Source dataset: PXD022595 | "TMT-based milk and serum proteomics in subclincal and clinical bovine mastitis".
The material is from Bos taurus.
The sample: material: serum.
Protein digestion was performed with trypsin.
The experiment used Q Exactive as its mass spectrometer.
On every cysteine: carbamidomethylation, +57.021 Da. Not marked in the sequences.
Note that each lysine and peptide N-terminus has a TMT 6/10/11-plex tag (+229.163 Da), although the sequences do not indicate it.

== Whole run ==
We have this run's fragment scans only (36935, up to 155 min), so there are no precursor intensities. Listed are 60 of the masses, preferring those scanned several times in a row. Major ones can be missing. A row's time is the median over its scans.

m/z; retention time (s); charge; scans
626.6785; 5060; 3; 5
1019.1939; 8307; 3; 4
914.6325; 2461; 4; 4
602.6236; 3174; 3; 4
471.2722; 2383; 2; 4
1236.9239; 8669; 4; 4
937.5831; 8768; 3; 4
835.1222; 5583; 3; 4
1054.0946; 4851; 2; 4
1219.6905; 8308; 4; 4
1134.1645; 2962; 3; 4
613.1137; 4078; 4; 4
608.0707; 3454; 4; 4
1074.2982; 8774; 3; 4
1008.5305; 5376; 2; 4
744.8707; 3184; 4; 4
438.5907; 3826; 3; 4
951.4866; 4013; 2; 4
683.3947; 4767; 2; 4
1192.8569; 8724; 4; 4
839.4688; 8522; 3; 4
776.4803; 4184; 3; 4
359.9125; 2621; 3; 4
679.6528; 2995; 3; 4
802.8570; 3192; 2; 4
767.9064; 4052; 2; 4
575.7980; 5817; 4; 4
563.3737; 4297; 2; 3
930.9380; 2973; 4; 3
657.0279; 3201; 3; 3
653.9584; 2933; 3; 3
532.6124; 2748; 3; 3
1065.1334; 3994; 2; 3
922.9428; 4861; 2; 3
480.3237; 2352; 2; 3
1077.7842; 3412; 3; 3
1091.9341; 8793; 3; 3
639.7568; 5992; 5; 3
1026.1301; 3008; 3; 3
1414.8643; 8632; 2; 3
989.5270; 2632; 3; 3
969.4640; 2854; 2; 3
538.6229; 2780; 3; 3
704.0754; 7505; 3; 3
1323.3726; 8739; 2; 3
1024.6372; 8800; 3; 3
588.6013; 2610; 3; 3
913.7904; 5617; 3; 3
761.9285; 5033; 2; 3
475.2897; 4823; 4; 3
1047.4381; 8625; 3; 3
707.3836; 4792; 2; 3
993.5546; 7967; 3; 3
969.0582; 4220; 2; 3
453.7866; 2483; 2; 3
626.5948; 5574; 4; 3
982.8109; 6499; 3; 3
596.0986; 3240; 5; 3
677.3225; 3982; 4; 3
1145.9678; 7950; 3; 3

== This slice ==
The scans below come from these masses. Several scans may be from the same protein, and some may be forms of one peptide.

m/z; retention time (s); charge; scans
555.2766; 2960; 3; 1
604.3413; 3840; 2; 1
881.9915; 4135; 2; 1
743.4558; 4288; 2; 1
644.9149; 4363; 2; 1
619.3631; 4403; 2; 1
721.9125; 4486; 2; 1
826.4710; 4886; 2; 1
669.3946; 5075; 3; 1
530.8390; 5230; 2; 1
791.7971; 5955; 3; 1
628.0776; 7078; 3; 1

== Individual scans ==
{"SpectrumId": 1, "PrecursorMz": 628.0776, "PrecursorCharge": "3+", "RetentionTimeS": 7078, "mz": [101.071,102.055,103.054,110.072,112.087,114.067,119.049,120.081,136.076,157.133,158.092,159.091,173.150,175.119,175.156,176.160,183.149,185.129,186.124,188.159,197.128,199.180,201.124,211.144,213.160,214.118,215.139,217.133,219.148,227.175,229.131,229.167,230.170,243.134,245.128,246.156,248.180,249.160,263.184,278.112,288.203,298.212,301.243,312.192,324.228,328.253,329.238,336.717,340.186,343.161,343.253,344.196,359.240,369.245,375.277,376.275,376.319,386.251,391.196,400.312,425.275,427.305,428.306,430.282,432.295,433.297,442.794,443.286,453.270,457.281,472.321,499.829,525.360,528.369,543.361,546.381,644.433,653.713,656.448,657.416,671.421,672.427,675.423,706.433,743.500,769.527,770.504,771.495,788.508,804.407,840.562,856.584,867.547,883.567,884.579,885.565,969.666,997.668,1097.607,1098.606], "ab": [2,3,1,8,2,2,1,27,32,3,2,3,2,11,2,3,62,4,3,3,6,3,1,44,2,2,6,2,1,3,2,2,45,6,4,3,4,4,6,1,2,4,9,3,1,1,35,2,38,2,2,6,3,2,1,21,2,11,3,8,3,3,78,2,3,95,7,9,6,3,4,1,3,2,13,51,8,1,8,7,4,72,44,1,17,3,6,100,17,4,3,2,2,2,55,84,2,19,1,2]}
Assigned peaks: 376.275 is y1; 433.297 is y2; 546.381 is y3; 675.423 is y4; 788.508 is y5; 885.565 is y6; 443.286 is y6 2+; 499.829 is y7 2+; 329.238 is b1; 428.306 is b2; 525.360 is b3; 672.427 is b4; 771.495 is b5; 884.579 is b6; 997.668 is b7; 528.369 is y3-H2O; 657.416 is y4-H2O; 770.504 is y5-H2O; 867.547 is y6-H2O; 301.243 is a1; 400.312 is a2; 644.433 is a4; 743.500 is a5; 856.584 is a6; 969.666 is a7; 183.149 is int(LP-CO); 197.128 is int(VP); 199.180 is int(LL-CO); 211.144 is int(LP); 213.160 is int(VL); 215.139 is int(LE-CO); 217.133 is int(PF-CO); 227.175 is int(LL); 243.134 is int(LE); 245.128 is int(PF); 324.228 is int(LLP); 340.186 is int(PLE); 344.196 is int(VPF); 453.270 is int(LPLE); 457.281 is int(PFVL); 102.055 is E immonium; 120.081 is F immonium; 230.170 is cleaved tag
Interpretation: VVPFVLLPLEIGK
Chance of being right: 99%
Could also be: none found

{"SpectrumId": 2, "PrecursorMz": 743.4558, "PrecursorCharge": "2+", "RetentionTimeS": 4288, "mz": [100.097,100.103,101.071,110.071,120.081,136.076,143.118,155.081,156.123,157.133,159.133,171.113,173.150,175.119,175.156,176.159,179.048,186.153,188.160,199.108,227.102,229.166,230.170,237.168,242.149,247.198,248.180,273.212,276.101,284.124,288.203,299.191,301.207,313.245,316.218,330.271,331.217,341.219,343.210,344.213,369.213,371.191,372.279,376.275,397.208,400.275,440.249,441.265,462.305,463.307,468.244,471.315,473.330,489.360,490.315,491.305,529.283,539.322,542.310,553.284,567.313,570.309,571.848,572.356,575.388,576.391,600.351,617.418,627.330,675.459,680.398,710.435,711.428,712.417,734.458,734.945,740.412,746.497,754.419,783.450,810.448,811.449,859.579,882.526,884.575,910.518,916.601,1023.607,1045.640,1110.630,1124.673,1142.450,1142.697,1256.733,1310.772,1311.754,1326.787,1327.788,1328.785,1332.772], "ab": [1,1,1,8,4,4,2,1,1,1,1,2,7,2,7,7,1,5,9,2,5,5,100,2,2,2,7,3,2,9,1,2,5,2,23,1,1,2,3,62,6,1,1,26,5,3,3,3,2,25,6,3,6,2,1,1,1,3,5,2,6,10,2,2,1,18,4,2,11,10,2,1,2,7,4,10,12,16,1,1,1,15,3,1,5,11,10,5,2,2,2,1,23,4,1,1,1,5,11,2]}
Assigned peaks: 376.275 is y1; 463.307 is y2; 576.391 is y3; 675.459 is y4; 746.497 is y5; 859.579 is y6; 916.601 is y7; 1045.640 is y8; 1142.697 is y9; 571.848 is y9 2+; 344.213 is b1; 441.265 is b2; 570.309 is b3; 627.330 is b4; 740.412 is b5; 811.449 is b6; 910.518 is b7; 1023.607 is b8; 1110.630 is b9; 553.284 is b3-NH3; 316.218 is a1; 542.310 is a3; 712.417 is a5; 783.450 is a6; 882.526 is a7; 734.945 is prec-NH3 2+; 143.118 is int(GI-CO); 171.113 is int(GI); 199.108 is int(PE-CO); 227.102 is int(PE); 242.149 is int(GIA); 284.124 is int(PEG); 341.219 is int(GIAV); 371.191 is int(EGIA); 397.208 is int(PEGI); 468.244 is int(PEGIA); 567.313 is int(PEGIAV); 230.170 is cleaved tag
Interpretation: NPEGIAVISK
Chance of being right: 99%
Could also be: none found

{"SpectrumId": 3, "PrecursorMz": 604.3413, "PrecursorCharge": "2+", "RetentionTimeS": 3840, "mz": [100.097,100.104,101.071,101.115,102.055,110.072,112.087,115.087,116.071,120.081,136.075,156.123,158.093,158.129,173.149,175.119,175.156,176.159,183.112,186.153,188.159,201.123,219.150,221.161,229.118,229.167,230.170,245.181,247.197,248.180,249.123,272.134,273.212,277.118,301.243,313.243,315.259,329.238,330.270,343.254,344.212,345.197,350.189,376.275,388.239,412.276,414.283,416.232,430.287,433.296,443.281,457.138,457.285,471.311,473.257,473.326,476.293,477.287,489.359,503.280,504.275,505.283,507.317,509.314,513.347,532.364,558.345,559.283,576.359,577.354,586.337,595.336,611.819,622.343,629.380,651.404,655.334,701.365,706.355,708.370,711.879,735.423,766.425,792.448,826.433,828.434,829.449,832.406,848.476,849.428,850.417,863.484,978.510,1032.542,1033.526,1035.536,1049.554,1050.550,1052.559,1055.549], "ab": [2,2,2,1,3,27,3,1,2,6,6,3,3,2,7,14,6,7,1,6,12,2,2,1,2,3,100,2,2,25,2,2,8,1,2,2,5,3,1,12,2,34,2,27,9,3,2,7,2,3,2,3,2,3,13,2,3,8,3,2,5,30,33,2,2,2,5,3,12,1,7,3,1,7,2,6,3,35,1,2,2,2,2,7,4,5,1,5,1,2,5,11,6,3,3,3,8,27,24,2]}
Assigned peaks: 376.275 is y1; 507.317 is y2; 622.343 is y3; 735.423 is y4; 792.448 is y5; 863.484 is y6; 345.197 is b1; 416.232 is b2; 473.257 is b3; 586.337 is b4; 701.365 is b5; 832.406 is b6; 388.239 is a2; 558.345 is a4; 595.336 is prec-H2O 2+; 230.170 is cleaved tag
Interpretation: DAGLDMK
Chance of being right: 99%
Could also be: none found

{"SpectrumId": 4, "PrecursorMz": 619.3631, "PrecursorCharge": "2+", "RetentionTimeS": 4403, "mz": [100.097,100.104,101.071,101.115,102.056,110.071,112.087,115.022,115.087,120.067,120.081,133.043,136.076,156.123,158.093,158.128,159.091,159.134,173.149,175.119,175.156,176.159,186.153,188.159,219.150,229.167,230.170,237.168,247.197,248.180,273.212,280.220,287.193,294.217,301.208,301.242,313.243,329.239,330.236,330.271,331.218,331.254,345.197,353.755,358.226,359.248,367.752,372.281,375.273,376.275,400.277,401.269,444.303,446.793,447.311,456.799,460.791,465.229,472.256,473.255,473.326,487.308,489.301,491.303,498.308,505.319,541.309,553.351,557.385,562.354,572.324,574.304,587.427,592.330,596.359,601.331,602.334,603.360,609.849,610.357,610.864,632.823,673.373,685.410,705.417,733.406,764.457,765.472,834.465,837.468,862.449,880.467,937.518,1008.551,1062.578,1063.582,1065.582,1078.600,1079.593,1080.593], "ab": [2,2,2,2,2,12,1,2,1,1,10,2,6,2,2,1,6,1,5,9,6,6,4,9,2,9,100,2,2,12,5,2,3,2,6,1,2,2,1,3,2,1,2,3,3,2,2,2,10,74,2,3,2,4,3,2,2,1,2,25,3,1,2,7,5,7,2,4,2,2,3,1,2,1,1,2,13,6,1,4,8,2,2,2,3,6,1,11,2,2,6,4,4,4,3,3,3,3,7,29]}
Assigned peaks: 376.275 is y1; 505.319 is y2; 765.472 is y4; 937.518 is y6; 301.208 is b1; 358.226 is b2; 473.255 is b3; 733.406 is b5; 862.449 is b6; 359.248 is y1-NH3; 487.308 is y2-H2O; 273.212 is a1; 330.236 is a2; 705.417 is a5; 610.357 is prec-H2O 2+; 102.056 is E immonium; 120.081 is F immonium; 230.170 is cleaved tag
Interpretation: AGDFLEK
Chance of being right: 85%
Could also be: none found

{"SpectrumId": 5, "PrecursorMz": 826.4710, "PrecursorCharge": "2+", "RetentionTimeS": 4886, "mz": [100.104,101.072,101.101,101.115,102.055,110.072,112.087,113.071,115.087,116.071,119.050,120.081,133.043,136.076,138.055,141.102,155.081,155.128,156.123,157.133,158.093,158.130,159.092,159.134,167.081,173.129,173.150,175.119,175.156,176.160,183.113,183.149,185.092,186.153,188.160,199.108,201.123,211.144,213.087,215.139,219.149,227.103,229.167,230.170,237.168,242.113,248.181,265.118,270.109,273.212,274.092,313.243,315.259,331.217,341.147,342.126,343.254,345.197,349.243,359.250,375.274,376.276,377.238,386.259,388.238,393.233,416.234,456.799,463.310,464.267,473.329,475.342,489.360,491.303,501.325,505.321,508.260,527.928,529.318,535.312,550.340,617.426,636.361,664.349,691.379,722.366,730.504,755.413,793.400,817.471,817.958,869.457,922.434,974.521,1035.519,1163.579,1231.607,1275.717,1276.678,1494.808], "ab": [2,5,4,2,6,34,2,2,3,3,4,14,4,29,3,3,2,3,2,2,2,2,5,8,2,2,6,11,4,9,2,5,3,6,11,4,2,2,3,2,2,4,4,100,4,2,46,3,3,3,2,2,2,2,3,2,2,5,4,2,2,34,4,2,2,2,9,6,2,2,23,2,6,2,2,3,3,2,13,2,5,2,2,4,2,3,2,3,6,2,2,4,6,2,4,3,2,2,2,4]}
Assigned peaks: 376.276 is y1; 489.360 is y2; 617.426 is y3; 730.504 is y4; 1275.717 is y9; 377.238 is b1; 464.267 is b2; 535.312 is b3; 664.349 is b4; 793.400 is b5; 922.434 is b6; 1035.519 is b7; 1163.579 is b8; 1276.678 is b9; 359.250 is y1-NH3; 349.243 is a1; 817.471 is prec-H2O 2+; 817.958 is prec-NH3 2+; 101.072 is Q immonium; 102.055 is E immonium; 120.081 is F immonium; 230.170 is cleaved tag
Interpretation: FSAEEELQIK
Chance of being right: 99%
Could also be: none found

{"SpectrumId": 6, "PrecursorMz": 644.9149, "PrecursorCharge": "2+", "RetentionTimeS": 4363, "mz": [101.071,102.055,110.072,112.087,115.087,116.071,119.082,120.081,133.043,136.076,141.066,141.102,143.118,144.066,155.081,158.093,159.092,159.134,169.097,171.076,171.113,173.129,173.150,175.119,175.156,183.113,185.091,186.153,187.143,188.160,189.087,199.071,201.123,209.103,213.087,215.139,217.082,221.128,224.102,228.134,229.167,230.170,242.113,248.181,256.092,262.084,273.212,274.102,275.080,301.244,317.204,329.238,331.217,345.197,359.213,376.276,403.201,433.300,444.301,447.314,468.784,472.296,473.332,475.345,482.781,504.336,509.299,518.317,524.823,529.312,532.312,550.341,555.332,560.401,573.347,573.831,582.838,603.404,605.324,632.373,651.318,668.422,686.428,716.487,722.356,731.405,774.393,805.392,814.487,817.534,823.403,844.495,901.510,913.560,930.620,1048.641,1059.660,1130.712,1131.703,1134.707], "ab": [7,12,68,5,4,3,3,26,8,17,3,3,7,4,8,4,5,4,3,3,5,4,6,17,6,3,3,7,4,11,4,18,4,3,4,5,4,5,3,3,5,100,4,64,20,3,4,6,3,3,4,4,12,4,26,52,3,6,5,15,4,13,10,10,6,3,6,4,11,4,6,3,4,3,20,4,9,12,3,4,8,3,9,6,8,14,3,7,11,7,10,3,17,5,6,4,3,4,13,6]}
Assigned peaks: 376.276 is y1; 475.345 is y2; 603.404 is y3; 716.487 is y4; 817.534 is y5; 930.620 is y6; 359.213 is b1; 472.296 is b2; 573.347 is b3; 686.428 is b4; 814.487 is b5; 913.560 is b6; 555.332 is b3-H2O; 668.422 is b4-H2O; 331.217 is a1; 444.301 is a2; 101.071 is Q immonium; 102.055 is E immonium; 230.170 is cleaved tag
Interpretation: ELTIQVK
Chance of being right: 99%
Could also be: none found

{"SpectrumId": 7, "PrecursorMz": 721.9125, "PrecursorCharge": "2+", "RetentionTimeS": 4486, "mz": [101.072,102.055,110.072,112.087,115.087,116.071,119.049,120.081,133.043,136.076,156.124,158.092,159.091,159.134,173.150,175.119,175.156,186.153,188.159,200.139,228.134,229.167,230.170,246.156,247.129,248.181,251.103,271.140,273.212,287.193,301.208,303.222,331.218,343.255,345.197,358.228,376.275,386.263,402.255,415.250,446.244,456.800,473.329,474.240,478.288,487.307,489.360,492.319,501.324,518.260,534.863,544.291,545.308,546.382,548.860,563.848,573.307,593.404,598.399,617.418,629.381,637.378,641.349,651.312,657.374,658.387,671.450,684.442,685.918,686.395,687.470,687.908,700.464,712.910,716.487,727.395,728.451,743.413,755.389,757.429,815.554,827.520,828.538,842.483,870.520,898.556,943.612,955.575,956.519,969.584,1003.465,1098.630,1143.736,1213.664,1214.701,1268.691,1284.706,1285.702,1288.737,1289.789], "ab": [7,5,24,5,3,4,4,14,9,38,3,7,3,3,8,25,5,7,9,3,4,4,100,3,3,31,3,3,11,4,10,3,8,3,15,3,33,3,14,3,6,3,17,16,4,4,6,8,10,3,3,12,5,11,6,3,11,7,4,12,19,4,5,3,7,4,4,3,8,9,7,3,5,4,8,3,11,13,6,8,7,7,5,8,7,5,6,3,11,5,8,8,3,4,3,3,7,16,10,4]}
Assigned peaks: 175.119 is y1; 246.156 is y2; 487.307 is y4; 757.429 is y7; 870.520 is y8; 969.584 is y9; 1098.630 is y10; 345.197 is b1; 474.240 is b2; 573.307 is b3; 686.395 is b4; 743.413 is b5; 842.483 is b6; 956.519 is b7; 1268.691 is b10; 158.092 is y1-NH3; 446.244 is a2; 545.308 is a3; 712.910 is prec-H2O 2+; 101.072 is Q immonium; 102.055 is E immonium; 112.087 is R-NH3 immonium; 230.170 is cleaved tag
Interpretation: DEVLGVNIQAR
Chance of being right: 99%
Could also be: none found
Apparently also in the isolation window: ATVQVVAGLK (2+, m/z 722.47): 376.275 is y1; 402.255 is b2; 489.360 is y2; 501.324 is b3; 546.382 is y3; 617.418 is y4; 629.381 is b4; 716.487 is y5; 728.451 is b5; 815.554 is y6; 827.520 is b6; 898.556 is b7; 943.612 is y7; 955.575 is b8; 1143.736 is y9

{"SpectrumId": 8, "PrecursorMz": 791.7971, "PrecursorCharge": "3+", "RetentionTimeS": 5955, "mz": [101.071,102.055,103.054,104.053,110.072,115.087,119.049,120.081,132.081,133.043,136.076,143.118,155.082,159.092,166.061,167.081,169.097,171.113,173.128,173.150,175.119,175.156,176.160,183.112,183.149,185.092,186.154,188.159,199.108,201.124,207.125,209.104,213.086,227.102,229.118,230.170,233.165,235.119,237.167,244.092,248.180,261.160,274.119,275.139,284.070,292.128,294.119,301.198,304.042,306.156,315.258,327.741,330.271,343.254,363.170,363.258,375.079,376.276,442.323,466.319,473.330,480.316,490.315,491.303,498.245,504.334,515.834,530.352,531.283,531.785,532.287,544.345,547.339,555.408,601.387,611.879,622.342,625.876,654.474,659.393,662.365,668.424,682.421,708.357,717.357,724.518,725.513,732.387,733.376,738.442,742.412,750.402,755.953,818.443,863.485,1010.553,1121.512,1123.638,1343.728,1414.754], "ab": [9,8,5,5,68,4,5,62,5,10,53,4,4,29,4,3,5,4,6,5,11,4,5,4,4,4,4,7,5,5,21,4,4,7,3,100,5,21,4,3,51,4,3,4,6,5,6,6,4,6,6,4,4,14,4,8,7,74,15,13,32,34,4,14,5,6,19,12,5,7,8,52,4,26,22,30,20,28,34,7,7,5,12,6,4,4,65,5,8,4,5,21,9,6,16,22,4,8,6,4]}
Assigned peaks: 376.276 is y1; 491.303 is y2; 622.342 is y3; 750.402 is y4; 863.485 is y5; 1010.553 is y6; 1123.638 is y7; 1343.728 is y9; 1414.754 is y10; 343.254 is b1; 442.323 is b2; 555.408 is b3; 654.474 is b4; 725.513 is b5; 480.316 is b7 2+; 515.834 is b8 2+; 544.345 is b9 2+; 625.876 is b10 2+; 682.421 is b11 2+; 755.953 is b12 2+; 732.387 is y4-H2O; 733.376 is y4-NH3; 315.258 is a1; 143.118 is int(VA-CO); 169.097 is int(AP); 171.113 is int(VA); 207.125 is int(PH-CO); 209.104 is int(HA); 233.165 is int(IF-CO); 235.119 is int(PH); 261.160 is int(IF); 292.128 is int(AGY); 306.156 is int(APH); 101.071 is Q immonium; 104.053 is M immonium; 110.072 is H immonium; 120.081 is F immonium; 136.076 is Y immonium; 230.170 is cleaved tag
Interpretation: LVLVAPHAGYIFIQMDK
Chance of being right: 99%
Could also be: none found

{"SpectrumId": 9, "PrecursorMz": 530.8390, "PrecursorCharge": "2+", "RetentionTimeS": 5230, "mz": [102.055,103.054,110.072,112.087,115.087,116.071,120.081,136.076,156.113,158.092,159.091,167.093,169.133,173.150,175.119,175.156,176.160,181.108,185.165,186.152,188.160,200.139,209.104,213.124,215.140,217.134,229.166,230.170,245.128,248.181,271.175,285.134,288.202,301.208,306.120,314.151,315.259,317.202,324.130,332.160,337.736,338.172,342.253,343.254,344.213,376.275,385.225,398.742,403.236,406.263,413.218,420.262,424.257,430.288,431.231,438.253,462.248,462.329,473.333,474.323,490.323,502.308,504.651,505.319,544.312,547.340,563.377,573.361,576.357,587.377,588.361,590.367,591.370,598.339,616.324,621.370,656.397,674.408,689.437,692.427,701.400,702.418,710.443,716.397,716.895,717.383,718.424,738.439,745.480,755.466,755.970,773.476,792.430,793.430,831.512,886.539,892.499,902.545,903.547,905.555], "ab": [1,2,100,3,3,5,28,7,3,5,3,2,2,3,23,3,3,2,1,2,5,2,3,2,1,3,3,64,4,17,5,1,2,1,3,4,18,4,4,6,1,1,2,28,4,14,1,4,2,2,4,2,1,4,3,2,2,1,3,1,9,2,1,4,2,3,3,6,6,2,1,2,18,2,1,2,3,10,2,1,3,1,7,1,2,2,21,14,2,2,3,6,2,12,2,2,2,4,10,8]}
Assigned peaks: 175.119 is y1; 288.202 is y2; 621.370 is y5; 718.424 is y6; 343.254 is b1; 587.377 is b3; 674.408 is b4; 773.476 is b5; 158.092 is y1-NH3; 271.175 is y2-NH3; 701.400 is y6-NH3; 656.397 is b4-H2O; 755.466 is b5-H2O; 315.259 is a1; 745.480 is a5; 314.151 is int(PFS-H2O); 332.160 is int(PFS); 431.231 is int(PFSV); 544.312 is int(PFSVI); 112.087 is R-NH3 immonium; 120.081 is F immonium; 230.170 is cleaved tag
Interpretation: LPFSVIR
Chance of being right: 95%
Could also be: none found

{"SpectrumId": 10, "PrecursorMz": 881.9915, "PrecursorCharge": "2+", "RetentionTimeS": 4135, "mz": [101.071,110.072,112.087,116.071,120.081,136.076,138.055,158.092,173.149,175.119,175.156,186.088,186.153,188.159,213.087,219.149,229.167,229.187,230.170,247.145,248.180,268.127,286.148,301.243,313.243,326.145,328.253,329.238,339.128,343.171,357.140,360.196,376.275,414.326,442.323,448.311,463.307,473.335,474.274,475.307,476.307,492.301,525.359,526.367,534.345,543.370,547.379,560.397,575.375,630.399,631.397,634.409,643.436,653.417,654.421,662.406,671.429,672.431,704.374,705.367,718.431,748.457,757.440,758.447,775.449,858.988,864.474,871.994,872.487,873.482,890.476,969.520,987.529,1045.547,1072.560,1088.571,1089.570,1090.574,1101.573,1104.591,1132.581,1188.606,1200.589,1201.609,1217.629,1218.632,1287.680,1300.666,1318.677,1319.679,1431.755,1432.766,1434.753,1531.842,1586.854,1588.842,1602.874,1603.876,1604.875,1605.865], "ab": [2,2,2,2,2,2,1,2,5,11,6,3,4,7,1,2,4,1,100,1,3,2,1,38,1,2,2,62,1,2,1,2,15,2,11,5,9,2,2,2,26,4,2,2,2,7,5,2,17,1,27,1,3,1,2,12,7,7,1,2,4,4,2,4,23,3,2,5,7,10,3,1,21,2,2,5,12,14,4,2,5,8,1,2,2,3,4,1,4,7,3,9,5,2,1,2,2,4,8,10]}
Assigned peaks: 376.275 is y1; 463.307 is y2; 534.345 is y3; 631.397 is y4; 718.431 is y5; 775.449 is y6; 890.476 is y7; 987.529 is y8; 1101.573 is y9; 1188.606 is y10; 1287.680 is y11; 1434.753 is y12; 329.238 is b1; 476.307 is b2; 575.375 is b3; 662.406 is b4; 1045.547 is b8; 1132.581 is b9; 1300.666 is b11; 757.440 is y6-H2O; 969.520 is y8-H2O; 301.243 is a1; 448.311 is a2; 547.379 is a3; 634.409 is a4; 1104.591 is a9; 873.482 is prec-NH3 2+; 213.087 is int(PD); 219.149 is int(FV-CO); 247.145 is int(FV); 357.140 is int(PDGS); 120.081 is F immonium; 230.170 is cleaved tag
Interpretation: VFVSNPDGSPASK
Chance of being right: 99%
Could also be: none found

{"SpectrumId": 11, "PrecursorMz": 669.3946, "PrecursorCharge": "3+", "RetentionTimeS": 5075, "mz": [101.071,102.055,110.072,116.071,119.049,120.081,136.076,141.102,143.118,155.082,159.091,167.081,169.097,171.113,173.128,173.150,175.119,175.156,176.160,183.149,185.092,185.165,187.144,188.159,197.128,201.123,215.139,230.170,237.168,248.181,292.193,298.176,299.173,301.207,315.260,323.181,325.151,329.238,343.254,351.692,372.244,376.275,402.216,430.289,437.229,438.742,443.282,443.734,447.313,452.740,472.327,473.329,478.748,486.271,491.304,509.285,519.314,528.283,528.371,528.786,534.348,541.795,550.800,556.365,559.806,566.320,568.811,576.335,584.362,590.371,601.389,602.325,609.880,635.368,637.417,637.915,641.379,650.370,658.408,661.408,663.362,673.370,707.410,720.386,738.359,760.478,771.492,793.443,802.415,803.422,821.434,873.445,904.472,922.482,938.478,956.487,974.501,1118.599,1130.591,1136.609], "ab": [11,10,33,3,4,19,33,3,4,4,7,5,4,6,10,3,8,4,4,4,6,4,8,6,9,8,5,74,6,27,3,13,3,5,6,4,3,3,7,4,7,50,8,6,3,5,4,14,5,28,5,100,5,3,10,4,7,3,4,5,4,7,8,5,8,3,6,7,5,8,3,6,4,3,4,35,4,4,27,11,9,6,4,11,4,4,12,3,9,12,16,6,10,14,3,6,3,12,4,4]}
Assigned peaks: 376.275 is y1; 491.304 is y2; 590.371 is y3; 661.408 is y4; 760.478 is y5; 329.238 is b1; 430.289 is b2; 602.325 is b4; 673.370 is b5; 802.415 is b6; 873.445 is b7; 974.501 is b8; 1130.591 is b10; 956.487 is b8-H2O; 102.055 is E immonium; 230.170 is cleaved tag; 803.422 is b6 iso1
Interpretation: VTGDAEATVGLVAVDK selected as M+3
Chance of being right: 90%
Could also be: none found

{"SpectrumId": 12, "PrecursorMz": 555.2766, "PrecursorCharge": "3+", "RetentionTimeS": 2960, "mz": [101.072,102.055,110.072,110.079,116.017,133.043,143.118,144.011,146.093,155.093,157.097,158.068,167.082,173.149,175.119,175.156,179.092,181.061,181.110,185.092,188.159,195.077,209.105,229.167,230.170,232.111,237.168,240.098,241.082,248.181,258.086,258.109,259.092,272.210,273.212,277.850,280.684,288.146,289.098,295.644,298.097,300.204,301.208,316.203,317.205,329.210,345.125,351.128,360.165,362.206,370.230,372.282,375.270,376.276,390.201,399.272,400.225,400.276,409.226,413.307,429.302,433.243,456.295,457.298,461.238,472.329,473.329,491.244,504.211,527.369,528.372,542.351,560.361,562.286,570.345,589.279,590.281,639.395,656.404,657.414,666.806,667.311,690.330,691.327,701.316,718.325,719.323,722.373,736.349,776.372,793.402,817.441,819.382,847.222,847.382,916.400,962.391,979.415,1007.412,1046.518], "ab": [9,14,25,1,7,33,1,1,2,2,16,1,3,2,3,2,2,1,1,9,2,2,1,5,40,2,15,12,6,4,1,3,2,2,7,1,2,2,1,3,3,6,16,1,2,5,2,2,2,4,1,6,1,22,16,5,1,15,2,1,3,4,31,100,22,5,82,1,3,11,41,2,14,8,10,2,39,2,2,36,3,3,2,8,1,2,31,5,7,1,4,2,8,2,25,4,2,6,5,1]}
Assigned peaks: 376.276 is y1; 473.329 is y2; 237.168 is y2 2+; 560.361 is y3; 280.684 is y3 2+; 657.414 is y4; 329.210 is y4 2+; 817.441 is y5; 409.226 is y5 2+; 390.201 is b1; 461.238 is b2; 590.281 is b3; 719.323 is b4; 847.382 is b5; 1007.412 is b6; 542.351 is y3-H2O; 701.316 is b4-H2O; 362.206 is a1; 433.243 is a2; 562.286 is a3; 691.327 is a4; 819.382 is a5; 979.415 is a6; 157.097 is int(PS-CO); 167.082 is int(PS-H2O); 185.092 is int(PS); 240.098 is int(EQ-H2O); 241.082 is int(EE-H2O); 258.109 is int(EQ); 259.092 is int(EE); 289.098 is int(QC); 345.125 is int(CPS); 101.072 is Q immonium; 102.055 is E immonium; 133.043 is C(cam) immonium; 230.170 is cleaved tag
Interpretation: CAEEQCPSPK
Chance of being right: 99%
Could also be: none found

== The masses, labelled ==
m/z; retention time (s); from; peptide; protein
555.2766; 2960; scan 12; CAEEQCPSPK; Complement C3 (E1B805)
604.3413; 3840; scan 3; DAGLDMK; Complement C3 (E1B805)
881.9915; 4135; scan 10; VFVSNPDGSPASK; Complement C3 (E1B805)
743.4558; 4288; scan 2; NPEGIAVISK; Complement C3 (E1B805)
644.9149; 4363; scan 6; ELTIQVK; Complement C3 (E1B805)
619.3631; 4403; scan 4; AGDFLEK; Complement C3 (E1B805)
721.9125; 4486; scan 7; DEVLGVNIQAR; Complement C3 (E1B805)
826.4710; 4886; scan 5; FSAEEELQIK; Complement C3 (E1B805)
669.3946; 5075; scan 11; VTGDAEATVGLVAVDK selected as M+3; Complement C3 (E1B805)
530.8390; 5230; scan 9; LPFSVIR; Complement C3 (E1B805)
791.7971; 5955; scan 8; LVLVAPHAGYIFIQMDK; Complement C3 (E1B805)
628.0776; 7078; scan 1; VVPFVLLPLEIGK; Complement C3 (E1B805)

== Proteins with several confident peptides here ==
- Scans 1, 2, 3, 4, 5, 6, 7, 8, 9, 10, 11 and 12: 12 peptides of Complement C3 (LOC528040, E1B805). These scans cover residues 127-143, 176-185, 252-262, 376-388, 418-424, 584-599, 640-646, 838-844, 897-909, 1169-1175, 1326-1335 and 1512-1521 of its 1662 residues.